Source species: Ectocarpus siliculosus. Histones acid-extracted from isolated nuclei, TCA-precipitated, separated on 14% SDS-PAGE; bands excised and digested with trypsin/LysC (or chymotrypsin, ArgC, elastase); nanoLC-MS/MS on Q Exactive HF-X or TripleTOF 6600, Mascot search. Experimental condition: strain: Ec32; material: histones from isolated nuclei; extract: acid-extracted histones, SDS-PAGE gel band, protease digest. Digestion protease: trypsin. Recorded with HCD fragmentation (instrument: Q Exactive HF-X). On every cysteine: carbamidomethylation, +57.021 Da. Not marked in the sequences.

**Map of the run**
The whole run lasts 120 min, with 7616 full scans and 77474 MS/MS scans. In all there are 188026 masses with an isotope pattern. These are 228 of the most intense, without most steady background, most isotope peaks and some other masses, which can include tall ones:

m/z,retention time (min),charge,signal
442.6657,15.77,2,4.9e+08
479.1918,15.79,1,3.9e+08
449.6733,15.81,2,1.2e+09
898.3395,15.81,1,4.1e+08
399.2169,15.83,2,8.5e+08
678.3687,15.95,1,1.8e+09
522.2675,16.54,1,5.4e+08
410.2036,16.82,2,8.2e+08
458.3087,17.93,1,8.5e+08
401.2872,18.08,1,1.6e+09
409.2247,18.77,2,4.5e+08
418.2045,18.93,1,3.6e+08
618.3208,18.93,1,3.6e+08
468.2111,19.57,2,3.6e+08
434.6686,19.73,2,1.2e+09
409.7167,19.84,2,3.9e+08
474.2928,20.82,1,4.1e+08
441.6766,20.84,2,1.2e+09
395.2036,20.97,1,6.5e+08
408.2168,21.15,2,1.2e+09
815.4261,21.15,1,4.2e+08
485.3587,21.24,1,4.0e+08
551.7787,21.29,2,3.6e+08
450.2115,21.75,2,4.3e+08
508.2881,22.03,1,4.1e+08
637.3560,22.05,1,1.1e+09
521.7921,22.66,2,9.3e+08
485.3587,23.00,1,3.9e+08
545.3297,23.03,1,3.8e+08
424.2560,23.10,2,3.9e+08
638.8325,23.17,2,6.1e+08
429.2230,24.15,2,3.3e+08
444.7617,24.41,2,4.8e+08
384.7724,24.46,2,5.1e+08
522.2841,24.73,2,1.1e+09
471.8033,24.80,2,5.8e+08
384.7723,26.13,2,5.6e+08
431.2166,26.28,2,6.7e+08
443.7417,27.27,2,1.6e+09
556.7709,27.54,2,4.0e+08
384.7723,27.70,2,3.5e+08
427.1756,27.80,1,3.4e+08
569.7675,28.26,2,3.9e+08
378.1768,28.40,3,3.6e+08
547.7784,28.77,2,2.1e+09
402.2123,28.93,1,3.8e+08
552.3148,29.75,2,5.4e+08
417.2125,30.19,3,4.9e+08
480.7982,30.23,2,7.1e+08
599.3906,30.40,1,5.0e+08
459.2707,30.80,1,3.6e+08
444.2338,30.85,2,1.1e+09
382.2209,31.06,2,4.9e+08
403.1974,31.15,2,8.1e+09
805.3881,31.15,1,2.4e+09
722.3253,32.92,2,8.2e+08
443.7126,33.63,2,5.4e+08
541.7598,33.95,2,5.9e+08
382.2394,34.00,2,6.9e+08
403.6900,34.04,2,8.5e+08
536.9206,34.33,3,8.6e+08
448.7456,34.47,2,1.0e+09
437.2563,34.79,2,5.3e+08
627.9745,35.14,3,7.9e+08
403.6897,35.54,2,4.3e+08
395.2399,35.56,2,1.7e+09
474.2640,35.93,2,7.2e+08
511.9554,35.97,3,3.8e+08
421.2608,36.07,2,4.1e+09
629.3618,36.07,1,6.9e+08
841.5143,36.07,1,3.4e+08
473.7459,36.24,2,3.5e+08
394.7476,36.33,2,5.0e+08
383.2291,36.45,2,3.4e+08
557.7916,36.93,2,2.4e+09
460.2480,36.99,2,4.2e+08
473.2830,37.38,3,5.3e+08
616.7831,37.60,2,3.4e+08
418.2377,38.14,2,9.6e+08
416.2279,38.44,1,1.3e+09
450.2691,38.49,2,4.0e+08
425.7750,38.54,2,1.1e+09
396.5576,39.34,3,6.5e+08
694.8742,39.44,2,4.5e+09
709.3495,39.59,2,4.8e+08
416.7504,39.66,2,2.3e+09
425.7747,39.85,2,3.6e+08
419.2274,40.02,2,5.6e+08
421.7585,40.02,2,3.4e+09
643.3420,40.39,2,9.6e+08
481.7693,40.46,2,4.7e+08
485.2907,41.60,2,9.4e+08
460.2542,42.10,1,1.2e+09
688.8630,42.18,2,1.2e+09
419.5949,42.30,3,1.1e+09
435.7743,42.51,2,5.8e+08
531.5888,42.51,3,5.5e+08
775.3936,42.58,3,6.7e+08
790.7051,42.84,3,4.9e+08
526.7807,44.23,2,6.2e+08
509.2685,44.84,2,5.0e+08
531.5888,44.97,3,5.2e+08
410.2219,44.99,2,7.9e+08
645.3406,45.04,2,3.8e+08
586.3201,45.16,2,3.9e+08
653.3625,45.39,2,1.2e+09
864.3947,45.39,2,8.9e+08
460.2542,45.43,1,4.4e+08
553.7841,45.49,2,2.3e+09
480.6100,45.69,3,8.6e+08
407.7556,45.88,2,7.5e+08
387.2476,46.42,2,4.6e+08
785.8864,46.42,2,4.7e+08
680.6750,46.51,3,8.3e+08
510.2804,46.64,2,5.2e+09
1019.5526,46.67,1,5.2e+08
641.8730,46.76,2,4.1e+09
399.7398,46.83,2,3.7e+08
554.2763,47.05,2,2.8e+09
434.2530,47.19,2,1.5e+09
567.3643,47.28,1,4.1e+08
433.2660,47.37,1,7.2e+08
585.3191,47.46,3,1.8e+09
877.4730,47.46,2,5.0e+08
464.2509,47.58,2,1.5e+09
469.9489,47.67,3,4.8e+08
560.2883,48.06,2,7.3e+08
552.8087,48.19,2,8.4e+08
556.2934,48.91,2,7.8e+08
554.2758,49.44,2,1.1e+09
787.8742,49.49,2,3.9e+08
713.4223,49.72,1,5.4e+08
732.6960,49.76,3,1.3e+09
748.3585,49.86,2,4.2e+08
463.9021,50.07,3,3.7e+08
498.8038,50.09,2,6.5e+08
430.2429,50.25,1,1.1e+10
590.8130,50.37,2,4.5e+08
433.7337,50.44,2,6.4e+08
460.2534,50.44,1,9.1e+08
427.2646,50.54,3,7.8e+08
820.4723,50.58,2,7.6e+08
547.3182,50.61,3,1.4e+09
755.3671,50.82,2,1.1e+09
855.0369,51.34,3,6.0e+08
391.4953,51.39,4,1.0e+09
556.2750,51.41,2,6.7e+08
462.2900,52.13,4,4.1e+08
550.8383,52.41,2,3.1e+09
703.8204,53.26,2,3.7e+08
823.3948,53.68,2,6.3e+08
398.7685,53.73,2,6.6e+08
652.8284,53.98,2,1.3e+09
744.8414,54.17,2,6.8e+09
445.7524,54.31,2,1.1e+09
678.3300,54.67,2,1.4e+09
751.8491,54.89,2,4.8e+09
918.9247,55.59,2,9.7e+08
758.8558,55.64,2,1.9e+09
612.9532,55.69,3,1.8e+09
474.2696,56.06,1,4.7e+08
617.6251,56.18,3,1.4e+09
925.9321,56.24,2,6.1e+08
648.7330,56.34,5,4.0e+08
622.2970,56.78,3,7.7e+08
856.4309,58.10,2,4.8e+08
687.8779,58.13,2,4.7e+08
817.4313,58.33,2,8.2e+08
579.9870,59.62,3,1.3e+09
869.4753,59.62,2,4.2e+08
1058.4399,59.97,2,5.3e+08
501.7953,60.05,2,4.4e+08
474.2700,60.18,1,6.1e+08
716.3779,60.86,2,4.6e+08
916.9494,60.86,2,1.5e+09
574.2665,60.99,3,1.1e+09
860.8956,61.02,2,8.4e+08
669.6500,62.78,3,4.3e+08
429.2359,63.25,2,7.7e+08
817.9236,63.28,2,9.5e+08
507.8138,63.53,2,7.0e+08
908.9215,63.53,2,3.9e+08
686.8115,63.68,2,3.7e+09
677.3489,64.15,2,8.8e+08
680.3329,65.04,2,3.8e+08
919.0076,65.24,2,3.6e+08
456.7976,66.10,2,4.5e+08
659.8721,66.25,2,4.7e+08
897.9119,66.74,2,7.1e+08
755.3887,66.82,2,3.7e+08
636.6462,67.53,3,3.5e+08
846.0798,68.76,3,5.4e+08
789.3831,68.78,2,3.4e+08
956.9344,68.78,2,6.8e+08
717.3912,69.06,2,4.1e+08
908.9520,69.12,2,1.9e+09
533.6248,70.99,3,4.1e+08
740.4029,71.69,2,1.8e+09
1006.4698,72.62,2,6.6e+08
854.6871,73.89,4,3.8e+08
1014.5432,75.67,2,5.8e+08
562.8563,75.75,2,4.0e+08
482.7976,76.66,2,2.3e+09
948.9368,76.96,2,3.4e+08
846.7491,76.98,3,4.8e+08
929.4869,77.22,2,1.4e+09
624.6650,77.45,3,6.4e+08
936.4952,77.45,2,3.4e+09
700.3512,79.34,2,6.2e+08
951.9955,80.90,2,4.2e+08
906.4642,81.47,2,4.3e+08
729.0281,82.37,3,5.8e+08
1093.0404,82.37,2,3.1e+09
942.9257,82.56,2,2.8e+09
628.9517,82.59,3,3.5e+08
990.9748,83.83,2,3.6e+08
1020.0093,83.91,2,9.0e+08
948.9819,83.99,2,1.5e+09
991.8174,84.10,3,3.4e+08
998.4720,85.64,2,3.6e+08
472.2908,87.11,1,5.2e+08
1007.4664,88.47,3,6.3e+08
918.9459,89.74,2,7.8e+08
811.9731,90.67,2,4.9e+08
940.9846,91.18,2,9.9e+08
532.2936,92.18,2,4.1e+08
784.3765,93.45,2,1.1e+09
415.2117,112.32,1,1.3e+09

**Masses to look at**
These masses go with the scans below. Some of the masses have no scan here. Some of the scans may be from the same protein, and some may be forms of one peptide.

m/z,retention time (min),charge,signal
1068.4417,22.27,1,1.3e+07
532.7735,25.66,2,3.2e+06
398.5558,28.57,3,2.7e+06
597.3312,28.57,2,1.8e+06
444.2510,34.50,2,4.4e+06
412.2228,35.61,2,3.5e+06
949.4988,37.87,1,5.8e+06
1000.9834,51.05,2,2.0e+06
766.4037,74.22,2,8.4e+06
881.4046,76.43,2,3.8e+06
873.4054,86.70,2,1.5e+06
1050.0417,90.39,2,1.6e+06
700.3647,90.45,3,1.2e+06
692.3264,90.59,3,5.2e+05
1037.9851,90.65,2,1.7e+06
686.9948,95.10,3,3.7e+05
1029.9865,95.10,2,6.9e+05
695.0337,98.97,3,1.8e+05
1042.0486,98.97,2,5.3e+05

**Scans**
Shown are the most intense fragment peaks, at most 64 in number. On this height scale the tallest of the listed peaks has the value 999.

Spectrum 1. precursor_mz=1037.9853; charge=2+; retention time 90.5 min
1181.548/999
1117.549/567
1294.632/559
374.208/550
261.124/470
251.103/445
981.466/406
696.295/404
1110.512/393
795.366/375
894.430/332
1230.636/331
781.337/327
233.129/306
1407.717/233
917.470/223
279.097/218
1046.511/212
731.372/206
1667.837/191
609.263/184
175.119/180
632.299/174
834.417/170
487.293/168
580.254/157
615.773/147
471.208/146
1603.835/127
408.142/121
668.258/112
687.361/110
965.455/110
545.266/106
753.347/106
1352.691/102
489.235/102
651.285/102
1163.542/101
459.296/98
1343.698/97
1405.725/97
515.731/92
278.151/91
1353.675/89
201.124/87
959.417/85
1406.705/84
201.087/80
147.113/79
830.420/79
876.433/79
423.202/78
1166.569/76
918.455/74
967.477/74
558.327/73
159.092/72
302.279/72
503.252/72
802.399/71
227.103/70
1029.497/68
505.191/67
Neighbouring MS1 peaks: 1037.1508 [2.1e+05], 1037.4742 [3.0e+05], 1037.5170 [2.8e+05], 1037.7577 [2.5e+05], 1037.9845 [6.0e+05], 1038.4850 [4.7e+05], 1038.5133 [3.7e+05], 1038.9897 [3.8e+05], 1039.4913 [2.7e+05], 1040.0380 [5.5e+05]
Best match: DYEPYLIAESVVSGETM(ox)R
Match confidence: 0.99
Protein: SOUL heme-binding protein (Esi_0003_0023, D7FVU1)
Fragment annotation: {"y1": 175.119, "y3": 423.202, "y5": 609.263, "y6": 696.295, "y7": 795.366, "y9": 981.466, "y10": 1110.512, "y12": 1294.632, "y13": 1407.717, "y15": 1667.837, "y15^2": 834.417, "b2": 279.097, "b3": 408.142, "b4": 505.191, "b5": 668.258, "b6": 781.337, "b7": 894.430, "b8": 965.455, "b10": 1181.548, "y5-CH4SO": 545.266, "y6-CH4SO": 632.299, "y7-CH4SO": 731.372, "y8-H2O": 876.433, "y9-CH4SO": 917.470, "y10-CH4SO": 1046.511, "y11-CH4SO": 1117.549, "y12-CH4SO": 1230.636, "y15-CH4SO": 1603.835, "b10-H2O": 1163.542, "a2": 251.103, "a6": 753.347, "internal-AE": 201.087, "internal-EP": 227.103, "internal-PY-CO": 233.129, "internal-PY": 261.124, "internal-PYL": 374.208, "internal-PYLI": 487.293, "internal-EPYL": 503.252, "internal-PYLIA": 558.327}

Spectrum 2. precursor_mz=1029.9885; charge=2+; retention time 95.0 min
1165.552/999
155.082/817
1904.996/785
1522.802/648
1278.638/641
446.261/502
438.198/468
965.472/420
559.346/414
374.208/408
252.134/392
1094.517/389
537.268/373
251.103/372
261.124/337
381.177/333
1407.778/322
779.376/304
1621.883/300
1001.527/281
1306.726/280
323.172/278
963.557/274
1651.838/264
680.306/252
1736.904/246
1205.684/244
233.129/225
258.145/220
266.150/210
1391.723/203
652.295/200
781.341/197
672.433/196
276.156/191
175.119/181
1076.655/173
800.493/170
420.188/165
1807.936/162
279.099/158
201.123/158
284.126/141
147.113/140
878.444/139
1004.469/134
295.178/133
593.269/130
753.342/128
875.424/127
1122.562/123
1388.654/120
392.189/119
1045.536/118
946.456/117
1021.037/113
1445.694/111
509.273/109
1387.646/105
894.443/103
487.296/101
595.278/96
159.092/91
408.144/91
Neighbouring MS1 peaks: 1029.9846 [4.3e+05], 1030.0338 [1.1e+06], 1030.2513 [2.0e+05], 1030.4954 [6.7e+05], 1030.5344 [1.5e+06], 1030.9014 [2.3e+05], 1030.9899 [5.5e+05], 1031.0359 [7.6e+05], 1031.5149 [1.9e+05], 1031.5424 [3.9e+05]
Relative to scan 1, this peptide measures about 15.99 Da lighter. Shared peaks include scan 1's b2, b3, b6, b8 and y1. Moved by the same mass: that scan's y5 to 593.269, y6 to 680.306, y7 to 779.376, y12 to 1278.638, y13 to 1391.723.
Best match: DYEPYLIAESVVSGETMR
Match confidence: 0.99
Protein: SOUL heme-binding protein (Esi_0003_0023, D7FVU1)
Fragment annotation: {"y1": 175.119, "y5": 593.269, "y6": 680.306, "y7": 779.376, "y8": 878.444, "y11": 1165.552, "y12": 1278.638, "y13": 1391.723, "y15": 1651.838, "b2": 279.099, "b3": 408.144, "b6": 781.341, "b8": 965.472, "b9": 1094.517, "a2": 251.103, "internal-PYL": 374.208, "internal-PYLI": 487.296}
Looks chimeric with: GPPADVDTTELYQILGIEK (2+), giving y1 147.113, b2 155.082, b3 252.134, y2 276.156, b4 323.172, b5 438.198, y4 446.261, b6 537.268, y5 559.346, b7 652.295, y6 672.433, b8 753.342, y7 800.493, y8 963.557, y10 1205.684, y11 1306.726, b13 1387.646, y12 1407.778, y13 1522.802, y14 1621.883, y15 1736.904, y16 1807.936, y17 1904.996

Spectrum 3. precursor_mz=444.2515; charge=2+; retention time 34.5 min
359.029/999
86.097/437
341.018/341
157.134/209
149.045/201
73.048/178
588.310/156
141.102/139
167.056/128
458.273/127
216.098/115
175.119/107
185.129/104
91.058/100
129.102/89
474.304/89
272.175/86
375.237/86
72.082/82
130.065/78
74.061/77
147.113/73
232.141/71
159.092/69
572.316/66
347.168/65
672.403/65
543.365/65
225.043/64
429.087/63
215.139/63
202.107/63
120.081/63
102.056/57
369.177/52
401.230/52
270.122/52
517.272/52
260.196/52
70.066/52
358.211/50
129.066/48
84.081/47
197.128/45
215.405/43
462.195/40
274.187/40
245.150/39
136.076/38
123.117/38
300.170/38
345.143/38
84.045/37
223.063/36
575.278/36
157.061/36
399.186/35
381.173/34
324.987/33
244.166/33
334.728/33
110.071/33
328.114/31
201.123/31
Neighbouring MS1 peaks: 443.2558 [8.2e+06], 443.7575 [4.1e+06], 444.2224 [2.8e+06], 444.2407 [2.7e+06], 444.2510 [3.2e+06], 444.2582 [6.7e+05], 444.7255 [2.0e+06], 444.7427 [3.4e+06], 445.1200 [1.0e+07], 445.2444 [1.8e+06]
Best match: TNEVAVRV
Match confidence: 0.25
Protein: SOUL heme-binding protein (Esi_0003_0023, D7FVU1), if the peptide is right
Fragment annotation: {"y2": 274.187, "y5": 543.365, "y6": 672.403, "b2": 216.098, "b3": 345.143, "b3-NH3": 328.114, "a1": 74.061, "immonium V": 72.082, "immonium E-H2O": 84.045, "immonium E": 102.056}

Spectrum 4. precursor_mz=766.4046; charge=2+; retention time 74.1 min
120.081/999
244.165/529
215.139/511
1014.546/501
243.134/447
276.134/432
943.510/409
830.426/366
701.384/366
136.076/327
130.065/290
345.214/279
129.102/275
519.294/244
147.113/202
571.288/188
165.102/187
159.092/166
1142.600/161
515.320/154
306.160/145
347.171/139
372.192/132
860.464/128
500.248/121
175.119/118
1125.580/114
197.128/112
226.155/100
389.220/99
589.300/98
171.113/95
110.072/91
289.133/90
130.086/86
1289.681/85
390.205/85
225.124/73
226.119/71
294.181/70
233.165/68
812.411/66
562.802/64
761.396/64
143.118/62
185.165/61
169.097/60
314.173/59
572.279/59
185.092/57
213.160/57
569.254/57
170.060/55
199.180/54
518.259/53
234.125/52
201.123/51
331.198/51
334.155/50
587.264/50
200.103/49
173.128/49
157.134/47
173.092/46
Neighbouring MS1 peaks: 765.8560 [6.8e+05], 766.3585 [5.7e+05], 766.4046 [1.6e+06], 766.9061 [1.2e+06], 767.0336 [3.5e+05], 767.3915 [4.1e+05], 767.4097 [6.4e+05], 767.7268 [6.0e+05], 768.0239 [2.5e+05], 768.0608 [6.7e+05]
Best match: ELFQALEGEGLTPK
Match confidence: 0.99
Protein: SOUL heme-binding protein (Esi_0003_0023, D7FVU1)
Fragment annotation: {"y1": 147.113, "y2": 244.165, "y3": 345.214, "y5": 515.320, "y7": 701.384, "y8": 830.426, "y9": 943.510, "y10": 1014.546, "y11": 1142.600, "y12": 1289.681, "b2": 243.134, "b3": 390.205, "b4": 518.259, "b5": 589.300, "y1-H2O": 129.102, "y1-NH3": 130.086, "y2-H2O": 226.155, "y8-H2O": 812.411, "y11-NH3": 1125.580, "y11-H2O^2": 562.802, "b2-H2O": 225.124, "b3-H2O": 372.192, "b4-H2O": 500.248, "b5-H2O": 571.288, "a2": 215.139, "internal-GL-CO": 143.118, "internal-GL": 171.113, "internal-QA": 200.103, "internal-FQ": 276.134, "internal-ALE": 314.173, "internal-FQA": 347.171, "internal-LFQ": 389.220, "immonium F": 120.081}

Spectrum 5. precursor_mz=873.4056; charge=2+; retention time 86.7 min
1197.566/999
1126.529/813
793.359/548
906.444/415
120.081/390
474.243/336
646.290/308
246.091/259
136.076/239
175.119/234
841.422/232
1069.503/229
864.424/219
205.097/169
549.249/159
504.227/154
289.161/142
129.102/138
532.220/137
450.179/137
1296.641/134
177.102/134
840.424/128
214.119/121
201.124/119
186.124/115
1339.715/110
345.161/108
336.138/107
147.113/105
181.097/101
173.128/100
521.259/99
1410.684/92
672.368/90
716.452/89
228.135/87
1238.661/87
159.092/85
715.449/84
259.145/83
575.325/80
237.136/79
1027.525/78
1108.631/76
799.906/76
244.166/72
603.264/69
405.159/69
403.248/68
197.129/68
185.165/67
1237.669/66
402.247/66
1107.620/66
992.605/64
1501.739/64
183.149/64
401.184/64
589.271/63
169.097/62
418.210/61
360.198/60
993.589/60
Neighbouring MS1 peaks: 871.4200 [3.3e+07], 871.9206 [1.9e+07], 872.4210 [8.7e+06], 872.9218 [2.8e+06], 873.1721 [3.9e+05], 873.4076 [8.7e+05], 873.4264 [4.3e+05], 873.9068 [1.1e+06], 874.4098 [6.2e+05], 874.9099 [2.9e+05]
Best match: GFMNVAGYIFGDNAGGR
Match confidence: 0.99
Protein: SOUL heme-binding protein (Esi_0003_0023, D7FVU1)
Fragment annotation: {"y1": 175.119, "y3": 289.161, "y4": 360.198, "y5": 474.243, "y6": 589.271, "y7": 646.290, "y8": 793.359, "y9": 906.444, "y10": 1069.503, "y11": 1126.529, "y12": 1197.566, "y13": 1296.641, "y14": 1410.684, "b2": 205.097, "b3": 336.138, "b4": 450.179, "b5": 549.249, "b5-NH3": 532.220, "b6-NH3": 603.264, "a2": 177.102, "internal-NV-CO": 186.124, "internal-NV": 214.119, "internal-VAG": 228.135, "internal-MN": 246.091, "internal-MNV": 345.161, "immonium F": 120.081, "immonium Y": 136.076}

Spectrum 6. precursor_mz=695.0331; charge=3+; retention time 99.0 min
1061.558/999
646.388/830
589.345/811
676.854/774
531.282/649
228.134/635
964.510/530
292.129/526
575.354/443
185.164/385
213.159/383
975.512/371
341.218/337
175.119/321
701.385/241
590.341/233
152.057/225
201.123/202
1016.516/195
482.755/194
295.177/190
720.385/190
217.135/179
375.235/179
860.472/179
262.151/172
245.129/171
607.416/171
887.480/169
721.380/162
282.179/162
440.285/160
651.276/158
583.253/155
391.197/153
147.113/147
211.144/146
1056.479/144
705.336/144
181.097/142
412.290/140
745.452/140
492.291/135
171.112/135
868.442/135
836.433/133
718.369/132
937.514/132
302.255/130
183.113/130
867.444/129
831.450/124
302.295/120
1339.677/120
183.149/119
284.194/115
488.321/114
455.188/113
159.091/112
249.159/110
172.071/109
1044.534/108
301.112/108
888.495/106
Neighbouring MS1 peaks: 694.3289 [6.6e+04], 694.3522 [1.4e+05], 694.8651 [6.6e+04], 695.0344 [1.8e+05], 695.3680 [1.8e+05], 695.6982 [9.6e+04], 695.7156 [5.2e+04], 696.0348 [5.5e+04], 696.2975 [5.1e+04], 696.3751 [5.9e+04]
Best match: GGLLVYQYQPPFMPGFLR
Match confidence: 0.99
Protein: SOUL heme-binding protein (Esi_0003_0023, D7FVU1)
Fragment annotation: {"y1": 175.119, "y4": 492.291, "y5": 589.345, "y5^2": 295.177, "y6": 720.385, "y7": 867.444, "y8": 964.510, "y8^2": 482.755, "y9": 1061.558, "y9^2": 531.282, "y11^2": 676.854, "b3": 228.134, "b4": 341.218, "b5": 440.285, "y9-NH3": 1044.534, "a5": 412.290, "internal-VYQ": 391.197, "internal-YQY": 455.188, "internal-YQYQ": 583.253, "y7 M+1": 868.442}

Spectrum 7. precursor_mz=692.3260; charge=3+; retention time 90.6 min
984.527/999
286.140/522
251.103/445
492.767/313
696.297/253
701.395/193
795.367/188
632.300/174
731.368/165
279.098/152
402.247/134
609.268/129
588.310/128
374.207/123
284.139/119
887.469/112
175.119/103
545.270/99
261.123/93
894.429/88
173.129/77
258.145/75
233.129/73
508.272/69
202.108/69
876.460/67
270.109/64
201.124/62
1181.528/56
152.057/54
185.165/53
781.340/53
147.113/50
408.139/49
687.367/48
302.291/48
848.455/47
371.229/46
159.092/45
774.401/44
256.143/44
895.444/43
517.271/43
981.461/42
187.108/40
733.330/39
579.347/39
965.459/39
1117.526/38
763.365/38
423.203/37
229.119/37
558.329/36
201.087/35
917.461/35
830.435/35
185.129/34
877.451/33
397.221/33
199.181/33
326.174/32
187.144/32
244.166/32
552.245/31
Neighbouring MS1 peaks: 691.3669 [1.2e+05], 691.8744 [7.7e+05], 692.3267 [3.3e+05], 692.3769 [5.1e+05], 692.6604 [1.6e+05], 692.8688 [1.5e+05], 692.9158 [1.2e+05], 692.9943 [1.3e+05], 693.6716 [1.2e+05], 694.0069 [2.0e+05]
Same neutral mass as scan 1, in a different charge state and at about the same time. Recurring here: scan 1's b8, b10, y1, y3, y5, y6, y7 and y9.
Best match: DYEPYLIAESVVSGETM(ox)R
Match confidence: 0.99
Protein: SOUL heme-binding protein (Esi_0003_0023, D7FVU1)
Fragment annotation: {"y1": 175.119, "y3": 423.203, "y4": 552.245, "y5": 609.268, "y6": 696.297, "y7": 795.367, "y9": 981.461, "b2": 279.098, "b3": 408.139, "b6": 781.340, "b7": 894.429, "b8": 965.459, "b10": 1181.528, "y5-CH4SO": 545.270, "y6-CH4SO": 632.300, "y7-CH4SO": 731.368, "y8-CH4SO": 830.435, "a2": 251.103, "internal-PYL": 374.207, "internal-PYLIA": 558.329, "internal-PYLIAE": 687.367}

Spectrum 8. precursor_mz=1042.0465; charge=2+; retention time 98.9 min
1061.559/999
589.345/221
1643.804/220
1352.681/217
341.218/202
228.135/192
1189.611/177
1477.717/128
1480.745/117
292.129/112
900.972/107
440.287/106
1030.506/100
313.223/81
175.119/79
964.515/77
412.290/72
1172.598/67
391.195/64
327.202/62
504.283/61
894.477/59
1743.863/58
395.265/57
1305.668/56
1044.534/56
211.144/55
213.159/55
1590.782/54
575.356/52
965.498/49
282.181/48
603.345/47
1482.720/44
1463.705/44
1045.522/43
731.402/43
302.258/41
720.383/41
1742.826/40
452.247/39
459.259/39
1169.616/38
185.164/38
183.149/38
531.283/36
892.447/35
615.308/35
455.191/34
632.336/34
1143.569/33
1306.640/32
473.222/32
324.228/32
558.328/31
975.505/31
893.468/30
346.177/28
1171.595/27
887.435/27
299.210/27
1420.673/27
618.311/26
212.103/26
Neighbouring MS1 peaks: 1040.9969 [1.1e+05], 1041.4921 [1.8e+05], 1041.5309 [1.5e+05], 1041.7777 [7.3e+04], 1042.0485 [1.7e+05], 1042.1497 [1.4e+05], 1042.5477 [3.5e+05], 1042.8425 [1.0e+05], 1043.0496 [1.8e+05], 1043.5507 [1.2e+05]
The same neutral mass as scan 6, at another charge and at about the same time. Shared peaks include that scan's b4, b5, y1, y5, y6, y8, y9 and y9^2.
Best match: GGLLVYQYQPPFMPGFLR
Match confidence: 0.99
Protein: SOUL heme-binding protein (Esi_0003_0023, D7FVU1)
Fragment annotation: {"y1": 175.119, "y5": 589.345, "y6": 720.383, "y8": 964.515, "y9": 1061.559, "y9^2": 531.283, "y10": 1189.611, "y11": 1352.681, "y12": 1480.745, "y13": 1643.804, "b3": 228.135, "b4": 341.218, "b5": 440.287, "b6": 603.345, "b7": 731.402, "b8": 894.477, "y9-NH3": 1044.534, "y10-NH3": 1172.598, "y12-NH3": 1463.705, "b13-NH3": 1477.717, "a4": 313.223, "a5": 412.290, "a6": 575.356, "internal-LV-CO": 185.164, "internal-LV": 213.159, "internal-YQ": 292.129, "internal-VYQ": 391.195, "internal-YQY": 455.191, "internal-PPFM": 473.222, "internal-LVYQ": 504.283}

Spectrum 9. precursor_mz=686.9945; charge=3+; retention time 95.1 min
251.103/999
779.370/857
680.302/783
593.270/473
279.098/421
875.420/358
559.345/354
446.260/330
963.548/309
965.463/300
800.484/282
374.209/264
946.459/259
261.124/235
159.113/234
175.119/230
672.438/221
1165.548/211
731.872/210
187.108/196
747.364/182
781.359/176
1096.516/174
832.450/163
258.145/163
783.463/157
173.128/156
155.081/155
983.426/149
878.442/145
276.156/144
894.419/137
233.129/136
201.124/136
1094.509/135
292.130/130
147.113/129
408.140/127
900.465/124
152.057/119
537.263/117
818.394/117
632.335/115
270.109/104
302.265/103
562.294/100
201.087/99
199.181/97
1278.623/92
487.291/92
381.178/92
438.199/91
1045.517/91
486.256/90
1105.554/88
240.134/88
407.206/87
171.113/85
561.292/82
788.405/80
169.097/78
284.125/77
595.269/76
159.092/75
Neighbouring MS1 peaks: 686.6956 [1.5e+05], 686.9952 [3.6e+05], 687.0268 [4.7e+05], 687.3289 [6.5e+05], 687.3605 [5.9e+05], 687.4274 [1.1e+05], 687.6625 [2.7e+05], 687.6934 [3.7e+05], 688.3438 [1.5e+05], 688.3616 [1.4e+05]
Same neutral mass as scan 2, in a different charge state and at about the same time. The peaks in common include scan 2's b9, y1, y5, y6, y7, y8, y11 and y12.
Best match: DYEPYLIAESVVSGETMR
Match confidence: 0.99
Protein: SOUL heme-binding protein (Esi_0003_0023, D7FVU1)
Fragment annotation: {"y1": 175.119, "y3": 407.206, "y5": 593.270, "y6": 680.302, "y7": 779.370, "y8": 878.442, "y11": 1165.548, "y12": 1278.623, "b2": 279.098, "b3": 408.140, "b7": 894.419, "b8": 965.463, "b9": 1094.509, "y7-H2O^2": 381.178, "a2": 251.103, "internal-SV-CO": 159.113, "internal-SV-H2O": 169.097, "internal-SV": 187.108, "internal-AE": 201.087, "internal-PY-CO": 233.129, "internal-PY": 261.124, "internal-PYL": 374.209, "internal-PYLI": 487.291}
Looks chimeric with: GPPADVDTTELYQILGIEK (3+), giving y1 147.113, b2 155.081, y2 276.156, b5 438.199, y4 446.260, b6 537.263, y5 559.345, y7 800.484, y8 963.548, b10 983.426, b11 1096.516

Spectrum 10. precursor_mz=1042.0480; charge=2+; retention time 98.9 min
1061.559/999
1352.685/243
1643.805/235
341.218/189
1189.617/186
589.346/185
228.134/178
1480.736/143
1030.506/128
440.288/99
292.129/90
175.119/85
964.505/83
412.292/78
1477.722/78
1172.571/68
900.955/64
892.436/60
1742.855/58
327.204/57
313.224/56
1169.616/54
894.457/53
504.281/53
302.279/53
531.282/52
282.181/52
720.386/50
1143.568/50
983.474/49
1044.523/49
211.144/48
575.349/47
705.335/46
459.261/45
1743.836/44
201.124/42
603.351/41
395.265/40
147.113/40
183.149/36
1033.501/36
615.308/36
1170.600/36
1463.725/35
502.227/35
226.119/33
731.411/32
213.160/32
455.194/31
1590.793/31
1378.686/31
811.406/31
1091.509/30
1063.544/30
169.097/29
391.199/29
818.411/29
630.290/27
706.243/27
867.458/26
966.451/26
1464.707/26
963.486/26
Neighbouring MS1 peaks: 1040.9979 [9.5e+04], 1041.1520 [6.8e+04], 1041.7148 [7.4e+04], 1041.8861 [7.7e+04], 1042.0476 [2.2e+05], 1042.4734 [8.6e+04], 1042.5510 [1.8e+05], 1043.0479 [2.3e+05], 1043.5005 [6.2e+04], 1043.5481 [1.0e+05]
The same precursor as scan 8 and at about the same time. Recurring here: that scan's y6, y8, y9, y9^2, y10, y11, y12 and y13.
Best match: GGLLVYQYQPPFMPGFLR
Match confidence: 0.99
Protein: SOUL heme-binding protein (Esi_0003_0023, D7FVU1)
Fragment annotation: {"y1": 175.119, "y5": 589.346, "y6": 720.386, "y7": 867.458, "y8": 964.505, "y9": 1061.559, "y9^2": 531.282, "y10": 1189.617, "y11": 1352.685, "y12": 1480.736, "y13": 1643.805, "y14": 1742.855, "b3": 228.134, "b4": 341.218, "b5": 440.288, "b6": 603.351, "b7": 731.411, "y9-NH3": 1044.523, "y12-NH3": 1463.725, "b13-NH3": 1477.722, "a4": 313.224, "a5": 412.292, "internal-LV": 213.160, "internal-QP": 226.119, "internal-YQ": 292.129, "internal-VYQ": 391.199, "internal-YQY": 455.194, "internal-LVYQ": 504.281}

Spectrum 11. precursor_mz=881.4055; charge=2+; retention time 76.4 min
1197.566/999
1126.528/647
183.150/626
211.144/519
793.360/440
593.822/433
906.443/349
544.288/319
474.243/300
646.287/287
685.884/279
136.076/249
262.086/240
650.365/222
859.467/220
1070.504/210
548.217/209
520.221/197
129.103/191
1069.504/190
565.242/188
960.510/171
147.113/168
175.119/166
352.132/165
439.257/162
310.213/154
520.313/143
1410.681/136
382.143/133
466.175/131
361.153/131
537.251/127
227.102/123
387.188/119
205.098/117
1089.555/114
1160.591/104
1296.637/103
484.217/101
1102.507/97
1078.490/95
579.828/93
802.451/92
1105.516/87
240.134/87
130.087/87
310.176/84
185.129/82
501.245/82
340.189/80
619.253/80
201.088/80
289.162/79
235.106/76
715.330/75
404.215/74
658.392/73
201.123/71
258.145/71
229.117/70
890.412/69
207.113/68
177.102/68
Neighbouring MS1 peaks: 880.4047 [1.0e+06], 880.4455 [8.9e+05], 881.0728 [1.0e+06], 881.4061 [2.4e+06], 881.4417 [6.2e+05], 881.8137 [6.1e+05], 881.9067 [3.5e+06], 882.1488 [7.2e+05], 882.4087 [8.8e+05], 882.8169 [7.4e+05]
Relative to scan 5, this peptide measures about 16.00 Da heavier. The peaks in common include scan 5's y7, y8, y9, y10, y11, y12, y13 and y14. Moved by the same mass: that scan's b3 to 352.132, b4 to 466.175, b5 to 565.242.
Best match: GFM(ox)NVAGYIFGDNAGGR
Match confidence: 0.99
Protein: SOUL heme-binding protein (Esi_0003_0023, D7FVU1)
Fragment annotation: {"y1": 175.119, "y3": 289.162, "y5": 474.243, "y7": 646.287, "y8": 793.360, "y9": 906.443, "y10": 1069.504, "y11": 1126.528, "y12": 1197.566, "y13": 1296.637, "y14": 1410.681, "b2": 205.098, "b3": 352.132, "b4": 466.175, "b5": 565.242, "b5-CH4SO": 501.245, "b5-NH3": 548.217, "b6-NH3": 619.253, "a2": 177.102, "a5": 537.251, "internal-M(ox)N": 262.086, "internal-M(ox)NV": 361.153, "immonium Y": 136.076, "y10 M+1": 1070.504}

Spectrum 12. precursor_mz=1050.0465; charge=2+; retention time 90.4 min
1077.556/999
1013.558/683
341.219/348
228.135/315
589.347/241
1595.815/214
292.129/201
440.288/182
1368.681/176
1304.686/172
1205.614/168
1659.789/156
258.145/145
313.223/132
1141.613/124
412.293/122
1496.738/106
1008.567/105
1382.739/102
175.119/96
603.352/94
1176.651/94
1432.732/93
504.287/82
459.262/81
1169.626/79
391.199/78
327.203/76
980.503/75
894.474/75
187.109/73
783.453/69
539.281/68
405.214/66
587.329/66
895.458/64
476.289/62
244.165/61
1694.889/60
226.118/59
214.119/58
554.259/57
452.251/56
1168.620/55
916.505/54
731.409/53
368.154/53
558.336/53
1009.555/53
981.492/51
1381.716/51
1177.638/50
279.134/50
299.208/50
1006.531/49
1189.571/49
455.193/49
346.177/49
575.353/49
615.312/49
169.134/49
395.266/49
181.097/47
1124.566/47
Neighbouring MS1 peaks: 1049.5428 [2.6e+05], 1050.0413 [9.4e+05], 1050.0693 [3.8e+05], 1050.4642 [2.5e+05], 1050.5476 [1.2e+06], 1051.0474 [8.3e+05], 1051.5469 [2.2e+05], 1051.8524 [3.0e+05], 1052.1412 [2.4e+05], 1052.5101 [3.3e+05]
Compared with scan 10, this peptide measures about 16.00 Da heavier. Shared peaks include scan 10's b3, b4, b5, b6, b7, y1 and y5. Shifted by that mass, divided by the ion's charge: that scan's y8 to 980.503, y9 to 1077.556, y9^2 to 539.281, y10 to 1205.614, y11 to 1368.681.
Best match: GGLLVYQYQPPFM(ox)PGFLR
Match confidence: 0.99
Protein: SOUL heme-binding protein (Esi_0003_0023, D7FVU1)
Fragment annotation: {"y1": 175.119, "y5": 589.347, "y8": 980.503, "y9": 1077.556, "y9^2": 539.281, "y10": 1205.614, "y11": 1368.681, "y12": 1496.738, "y13": 1659.789, "b3": 228.135, "b4": 341.219, "b5": 440.288, "b6": 603.352, "b7": 731.409, "b8": 894.474, "y8-CH4SO": 916.505, "y9-CH4SO": 1013.558, "y10-CH4SO": 1141.613, "y11-CH4SO": 1304.686, "y12-CH4SO": 1432.732, "a4": 313.223, "a5": 412.293, "a6": 575.353, "internal-QP": 226.118, "internal-YQ": 292.129, "internal-VYQ": 391.199, "internal-YQY": 455.193, "internal-VYQY": 554.259}

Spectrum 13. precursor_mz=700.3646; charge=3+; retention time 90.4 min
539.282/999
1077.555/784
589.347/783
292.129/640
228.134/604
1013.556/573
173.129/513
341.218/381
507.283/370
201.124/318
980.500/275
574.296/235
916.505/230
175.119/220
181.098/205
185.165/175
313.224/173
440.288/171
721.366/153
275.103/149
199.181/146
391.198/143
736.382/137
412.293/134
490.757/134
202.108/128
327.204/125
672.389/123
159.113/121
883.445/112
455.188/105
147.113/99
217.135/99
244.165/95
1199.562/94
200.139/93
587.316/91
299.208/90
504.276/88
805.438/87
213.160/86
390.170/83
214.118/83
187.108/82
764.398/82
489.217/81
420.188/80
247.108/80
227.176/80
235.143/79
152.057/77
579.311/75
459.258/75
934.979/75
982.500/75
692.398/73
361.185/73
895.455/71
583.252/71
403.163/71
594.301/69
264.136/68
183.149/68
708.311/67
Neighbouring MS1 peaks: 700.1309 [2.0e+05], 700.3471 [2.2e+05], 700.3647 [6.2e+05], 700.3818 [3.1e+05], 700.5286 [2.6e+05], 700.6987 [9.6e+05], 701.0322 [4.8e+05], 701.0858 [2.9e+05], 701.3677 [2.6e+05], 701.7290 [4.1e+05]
Same neutral mass as scan 12, at another charge and at about the same time. Shared peaks include scan 12's b3, b4, b5, y1, y5, y8, y9 and y9^2.
Best match: GGLLVYQYQPPFM(ox)PGFLR
Match confidence: 0.99
Protein: SOUL heme-binding protein (Esi_0003_0023, D7FVU1)
Fragment annotation: {"y1": 175.119, "y5": 589.347, "y6": 736.382, "y7": 883.445, "y8": 980.500, "y8^2": 490.757, "y9": 1077.555, "y9^2": 539.282, "b3": 228.134, "b4": 341.218, "b5": 440.288, "y8-CH4SO": 916.505, "y9-CH4SO": 1013.556, "y9-CH4SO^2": 507.283, "a3": 200.139, "a4": 313.224, "a5": 412.293, "internal-VYQ": 391.198, "internal-QYQ": 420.188, "internal-PPFM(ox)": 489.217, "internal-YQYQ": 583.252}

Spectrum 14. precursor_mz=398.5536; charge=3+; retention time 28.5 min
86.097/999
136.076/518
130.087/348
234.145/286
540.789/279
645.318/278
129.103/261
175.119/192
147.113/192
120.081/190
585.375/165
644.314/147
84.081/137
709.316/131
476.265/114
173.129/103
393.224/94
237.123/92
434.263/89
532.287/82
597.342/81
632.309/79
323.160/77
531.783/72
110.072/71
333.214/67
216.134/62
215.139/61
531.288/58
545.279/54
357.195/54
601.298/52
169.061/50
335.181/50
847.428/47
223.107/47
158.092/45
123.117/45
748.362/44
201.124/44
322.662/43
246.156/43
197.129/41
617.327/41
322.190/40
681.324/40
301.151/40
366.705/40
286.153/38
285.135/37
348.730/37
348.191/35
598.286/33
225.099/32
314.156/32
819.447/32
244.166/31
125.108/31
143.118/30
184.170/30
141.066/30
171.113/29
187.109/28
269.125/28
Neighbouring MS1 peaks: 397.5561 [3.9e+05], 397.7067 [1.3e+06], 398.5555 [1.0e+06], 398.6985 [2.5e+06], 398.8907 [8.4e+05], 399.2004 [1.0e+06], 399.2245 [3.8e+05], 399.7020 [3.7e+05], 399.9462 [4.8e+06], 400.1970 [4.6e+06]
Best match: LERPTYTVSK
Match confidence: 0.90
Protein: SOUL heme-binding protein (Esi_0003_0023, D7FVU1)
Fragment annotation: {"y1": 147.113, "y2": 234.145, "y3": 333.214, "y4": 434.263, "y8^2": 476.265, "y9^2": 540.789, "b5": 597.342, "y1-H2O": 129.103, "y1-NH3": 130.087, "y2-H2O": 216.134, "y9-H2O^2": 531.783, "a2": 215.139, "internal-TV-CO": 173.129, "internal-VS": 187.109, "internal-TV": 201.124, "internal-ER": 286.153, "immonium K-NH3": 84.081, "immonium L/I": 86.097, "immonium Y": 136.076, "y9-H2O^2 M+1": 532.287}

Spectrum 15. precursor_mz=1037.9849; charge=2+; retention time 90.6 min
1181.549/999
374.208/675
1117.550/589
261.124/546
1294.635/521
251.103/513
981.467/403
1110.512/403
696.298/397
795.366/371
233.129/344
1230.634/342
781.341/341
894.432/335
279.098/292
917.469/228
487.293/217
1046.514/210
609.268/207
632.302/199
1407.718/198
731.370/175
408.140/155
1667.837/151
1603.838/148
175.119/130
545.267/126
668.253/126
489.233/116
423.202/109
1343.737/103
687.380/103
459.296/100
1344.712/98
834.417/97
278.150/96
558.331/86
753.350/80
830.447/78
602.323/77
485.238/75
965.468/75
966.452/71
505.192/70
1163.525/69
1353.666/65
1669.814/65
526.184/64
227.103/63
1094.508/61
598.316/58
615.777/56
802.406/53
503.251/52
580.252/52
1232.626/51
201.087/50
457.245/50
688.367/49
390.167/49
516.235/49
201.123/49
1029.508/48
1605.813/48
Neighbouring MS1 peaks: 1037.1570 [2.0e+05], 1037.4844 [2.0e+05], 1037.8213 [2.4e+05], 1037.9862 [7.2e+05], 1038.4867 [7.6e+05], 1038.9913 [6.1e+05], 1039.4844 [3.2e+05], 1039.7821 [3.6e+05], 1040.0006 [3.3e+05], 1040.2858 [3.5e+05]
Same precursor as scan 1 and at about the same time. Shared peaks include that scan's y6, y7, y9, y10, y12, y13, y15 and y15^2.
Best match: DYEPYLIAESVVSGETM(ox)R
Match confidence: 0.99
Protein: SOUL heme-binding protein (Esi_0003_0023, D7FVU1)
Fragment annotation: {"y1": 175.119, "y3": 423.202, "y5": 609.268, "y6": 696.298, "y7": 795.366, "y9": 981.467, "y10": 1110.512, "y12": 1294.635, "y13": 1407.718, "y15": 1667.837, "y15^2": 834.417, "b2": 279.098, "b3": 408.140, "b4": 505.192, "b5": 668.253, "b6": 781.341, "b7": 894.432, "b8": 965.468, "b9": 1094.508, "b10": 1181.549, "y5-CH4SO": 545.267, "y6-CH4SO": 632.302, "y7-CH4SO": 731.370, "y9-CH4SO": 917.469, "y10-CH4SO": 1046.514, "y11-CH4SO": 1117.550, "y12-CH4SO": 1230.634, "y15-CH4SO": 1603.838, "b10-H2O": 1163.525, "a2": 251.103, "a6": 753.350, "internal-AE": 201.087, "internal-EP": 227.103, "internal-PY-CO": 233.129, "internal-PY": 261.124, "internal-PYL": 374.208, "internal-YEP": 390.167, "internal-PYLI": 487.293, "internal-EPYL": 503.251, "internal-PYLIA": 558.331}

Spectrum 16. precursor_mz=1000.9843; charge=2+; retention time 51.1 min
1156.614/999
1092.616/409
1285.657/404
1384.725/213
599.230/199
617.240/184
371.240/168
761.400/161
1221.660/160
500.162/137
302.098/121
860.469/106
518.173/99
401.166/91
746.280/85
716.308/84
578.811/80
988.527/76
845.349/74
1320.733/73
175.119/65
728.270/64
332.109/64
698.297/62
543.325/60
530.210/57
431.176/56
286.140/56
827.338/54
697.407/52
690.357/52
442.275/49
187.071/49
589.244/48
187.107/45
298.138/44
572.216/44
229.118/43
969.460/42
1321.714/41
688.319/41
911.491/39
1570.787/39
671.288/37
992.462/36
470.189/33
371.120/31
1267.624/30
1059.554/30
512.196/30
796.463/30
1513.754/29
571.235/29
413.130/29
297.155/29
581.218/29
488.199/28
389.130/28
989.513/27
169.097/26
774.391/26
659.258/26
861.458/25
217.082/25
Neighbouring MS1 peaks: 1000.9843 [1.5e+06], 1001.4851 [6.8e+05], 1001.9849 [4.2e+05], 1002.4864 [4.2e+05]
Best match: VSEDGEVEPAQVAM(ox)TAPVR
Match confidence: 0.99
Protein: SOUL heme-binding protein (Esi_0003_0023, D7FVU1)
Fragment annotation: {"y1": 175.119, "y3": 371.240, "y4": 442.275, "y5": 543.325, "y6": 690.357, "y7": 761.400, "y8": 860.469, "y9": 988.527, "y10": 1059.554, "y11": 1156.614, "y11^2": 578.811, "y12": 1285.657, "y13": 1384.725, "y14": 1513.754, "y15": 1570.787, "b2": 187.107, "b4": 431.176, "b5": 488.199, "b6": 617.240, "b7": 716.308, "b8": 845.349, "y8-CH4SO": 796.463, "y11-CH4SO": 1092.616, "y12-CH4SO": 1221.660, "y13-CH4SO": 1320.733, "b2-H2O": 169.097, "b3-H2O": 298.138, "b5-H2O": 470.189, "b6-H2O": 599.230, "b7-H2O": 698.297, "b8-H2O": 827.338, "a6": 589.244, "p-NH3^2": 992.462, "internal-GE": 187.071, "internal-SE": 217.082, "internal-EV": 229.118, "internal-GEV": 286.140, "internal-PAQ": 297.155, "internal-EDG": 302.098, "internal-SED": 332.109, "internal-SEDG": 389.130, "internal-DGEV": 401.166}

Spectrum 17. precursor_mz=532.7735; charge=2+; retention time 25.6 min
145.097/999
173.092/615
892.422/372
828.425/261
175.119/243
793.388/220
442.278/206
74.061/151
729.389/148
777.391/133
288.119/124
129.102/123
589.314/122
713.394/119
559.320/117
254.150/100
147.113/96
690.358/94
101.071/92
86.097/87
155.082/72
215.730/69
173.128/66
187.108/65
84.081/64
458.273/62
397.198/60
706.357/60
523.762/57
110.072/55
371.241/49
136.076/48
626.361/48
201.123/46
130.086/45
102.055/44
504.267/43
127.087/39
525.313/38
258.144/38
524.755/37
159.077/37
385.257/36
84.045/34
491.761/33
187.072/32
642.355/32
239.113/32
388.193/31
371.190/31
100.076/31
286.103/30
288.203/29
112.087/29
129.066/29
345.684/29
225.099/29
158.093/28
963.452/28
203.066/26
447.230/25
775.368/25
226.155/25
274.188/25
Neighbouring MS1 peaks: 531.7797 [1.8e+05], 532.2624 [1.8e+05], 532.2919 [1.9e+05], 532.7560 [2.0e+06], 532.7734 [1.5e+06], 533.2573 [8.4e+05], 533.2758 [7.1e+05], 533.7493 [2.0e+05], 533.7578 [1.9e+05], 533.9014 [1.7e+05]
Best match: ATVSM(ox)TSPVR
Match confidence: 0.99
Protein: SOUL heme-binding protein (Esi_0003_0023, D7FVU1)
Fragment annotation: {"y1": 175.119, "y2": 274.188, "y3": 371.241, "y4": 458.273, "y5": 559.320, "y6": 706.357, "y7": 793.388, "y7^2": 397.198, "b2": 173.092, "y1-NH3": 158.093, "y6-CH4SO": 642.355, "y7-CH4SO": 729.389, "y7-H2O^2": 388.193, "b2-H2O": 155.082, "b3-H2O": 254.150, "a2": 145.097, "internal-TV-CO": 173.128, "internal-VS": 187.108, "internal-TV": 201.123, "immonium T": 74.061, "immonium R-NH3": 112.087}

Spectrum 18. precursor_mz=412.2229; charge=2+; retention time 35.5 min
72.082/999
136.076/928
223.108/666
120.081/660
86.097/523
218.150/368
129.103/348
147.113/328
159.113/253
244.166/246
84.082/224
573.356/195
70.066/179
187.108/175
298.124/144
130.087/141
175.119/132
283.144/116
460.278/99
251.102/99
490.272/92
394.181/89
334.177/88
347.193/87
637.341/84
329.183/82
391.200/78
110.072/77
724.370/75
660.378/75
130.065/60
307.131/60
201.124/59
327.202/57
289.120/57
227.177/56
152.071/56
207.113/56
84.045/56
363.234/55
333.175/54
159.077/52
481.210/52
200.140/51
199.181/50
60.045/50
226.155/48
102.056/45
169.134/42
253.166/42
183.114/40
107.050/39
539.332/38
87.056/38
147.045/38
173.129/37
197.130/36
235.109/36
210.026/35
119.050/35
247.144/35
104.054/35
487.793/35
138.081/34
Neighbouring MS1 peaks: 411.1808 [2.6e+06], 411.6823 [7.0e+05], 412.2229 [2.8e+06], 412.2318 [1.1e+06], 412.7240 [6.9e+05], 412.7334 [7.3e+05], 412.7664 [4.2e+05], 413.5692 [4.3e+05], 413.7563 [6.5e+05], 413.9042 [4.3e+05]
Best match: VSFVM(ox)PK
Match confidence: 0.99
Protein: SOUL heme-binding protein (Esi_0003_0023, D7FVU1)
Fragment annotation: {"y1": 147.113, "y2": 244.166, "y3": 391.200, "y4": 490.272, "y5": 637.341, "y6": 724.370, "b2": 187.108, "b3": 334.177, "y1-H2O": 129.103, "y1-NH3": 130.087, "y2-H2O": 226.155, "y3-CH4SO": 327.202, "a2": 159.113, "internal-FVM(ox)": 394.181, "internal-SFVM(ox)": 481.210, "immonium S": 60.045, "immonium P": 70.066, "immonium V": 72.082, "immonium K-NH3": 84.082, "immonium M": 104.054, "immonium F": 120.081}

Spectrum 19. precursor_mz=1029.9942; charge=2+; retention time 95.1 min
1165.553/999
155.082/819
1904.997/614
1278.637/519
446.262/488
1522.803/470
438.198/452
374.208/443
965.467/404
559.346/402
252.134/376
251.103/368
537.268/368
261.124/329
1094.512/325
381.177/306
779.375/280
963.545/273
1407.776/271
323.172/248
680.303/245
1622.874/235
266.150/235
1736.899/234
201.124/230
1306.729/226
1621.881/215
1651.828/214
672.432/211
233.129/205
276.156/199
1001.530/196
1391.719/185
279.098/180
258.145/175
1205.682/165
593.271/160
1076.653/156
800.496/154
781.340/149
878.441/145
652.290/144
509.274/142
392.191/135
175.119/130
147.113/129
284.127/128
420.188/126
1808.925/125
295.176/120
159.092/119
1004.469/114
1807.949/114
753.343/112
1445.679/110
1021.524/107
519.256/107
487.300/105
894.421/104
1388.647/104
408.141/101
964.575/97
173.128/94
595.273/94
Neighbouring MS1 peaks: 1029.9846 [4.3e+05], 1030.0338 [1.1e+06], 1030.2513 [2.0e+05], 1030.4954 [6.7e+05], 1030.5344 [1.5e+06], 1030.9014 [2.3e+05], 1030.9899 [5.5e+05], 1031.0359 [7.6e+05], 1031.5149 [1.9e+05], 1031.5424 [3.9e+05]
The same precursor as scan 2 and at about the same time. Shared peaks include that scan's y5, y6, y7, y8, y11, y12, y13 and y15.
Best match: DYEPYLIAESVVSGETMR
Match confidence: 0.90
Protein: SOUL heme-binding protein (Esi_0003_0023, D7FVU1)
Fragment annotation: {"y1": 175.119, "y5": 593.271, "y6": 680.303, "y7": 779.375, "y8": 878.441, "y11": 1165.553, "y12": 1278.637, "y13": 1391.719, "y15": 1651.828, "b2": 279.098, "b3": 408.141, "b6": 781.340, "b7": 894.421, "b8": 965.467, "b9": 1094.512, "a2": 251.103, "internal-PYL": 374.208}
Looks chimeric with: GPPADVDTTELYQILGIEK (2+), giving y1 147.113, b2 155.082, b3 252.134, y2 276.156, b4 323.172, b5 438.198, y4 446.262, b6 537.268, y5 559.346, b7 652.290, y6 672.432, b8 753.343, y8 963.545, y10 1205.682, y11 1306.729, y12 1407.776, y13 1522.803, y15 1736.899, y17 1904.997

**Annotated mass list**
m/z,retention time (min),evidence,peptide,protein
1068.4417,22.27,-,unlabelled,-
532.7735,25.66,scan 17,ATVSM(ox)TSPVR,SOUL heme-binding protein (D7FVU1)
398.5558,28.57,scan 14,LERPTYTVSK,SOUL heme-binding protein (D7FVU1)
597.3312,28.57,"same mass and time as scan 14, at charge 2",LERPTYTVSK,SOUL heme-binding protein (D7FVU1)
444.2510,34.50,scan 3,TNEVAVRV (only a guess),"SOUL heme-binding protein (D7FVU1), if the peptide is right"
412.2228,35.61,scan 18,VSFVM(ox)PK,SOUL heme-binding protein (D7FVU1)
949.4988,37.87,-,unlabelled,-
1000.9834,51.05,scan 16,VSEDGEVEPAQVAM(ox)TAPVR,SOUL heme-binding protein (D7FVU1)
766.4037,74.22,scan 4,ELFQALEGEGLTPK,SOUL heme-binding protein (D7FVU1)
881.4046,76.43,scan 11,GFM(ox)NVAGYIFGDNAGGR,SOUL heme-binding protein (D7FVU1)
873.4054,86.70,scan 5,GFMNVAGYIFGDNAGGR,SOUL heme-binding protein (D7FVU1)
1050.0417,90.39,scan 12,GGLLVYQYQPPFM(ox)PGFLR,SOUL heme-binding protein (D7FVU1)
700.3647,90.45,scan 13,GGLLVYQYQPPFM(ox)PGFLR,SOUL heme-binding protein (D7FVU1)
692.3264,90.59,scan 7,DYEPYLIAESVVSGETM(ox)R,SOUL heme-binding protein (D7FVU1)
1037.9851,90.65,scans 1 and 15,DYEPYLIAESVVSGETM(ox)R,SOUL heme-binding protein (D7FVU1)
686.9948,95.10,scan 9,DYEPYLIAESVVSGETMR,SOUL heme-binding protein (D7FVU1)
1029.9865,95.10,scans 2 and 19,DYEPYLIAESVVSGETMR,SOUL heme-binding protein (D7FVU1)
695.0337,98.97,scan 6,GGLLVYQYQPPFMPGFLR,SOUL heme-binding protein (D7FVU1)
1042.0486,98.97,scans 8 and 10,GGLLVYQYQPPFMPGFLR,SOUL heme-binding protein (D7FVU1)

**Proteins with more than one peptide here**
- Scans 1, 2, 4, 5, 6, 7, 8, 9, 10, 11, 12, 13, 14, 15, 16, 17, 18 and 19: 8 peptides of SOUL heme-binding protein (Esi_0003_0023, D7FVU1). These scans cover residues 40-49, 62-79, 85-120, 127-136, 148-154 and 200-231 of its 239 residues. Scan 3 may belong here too.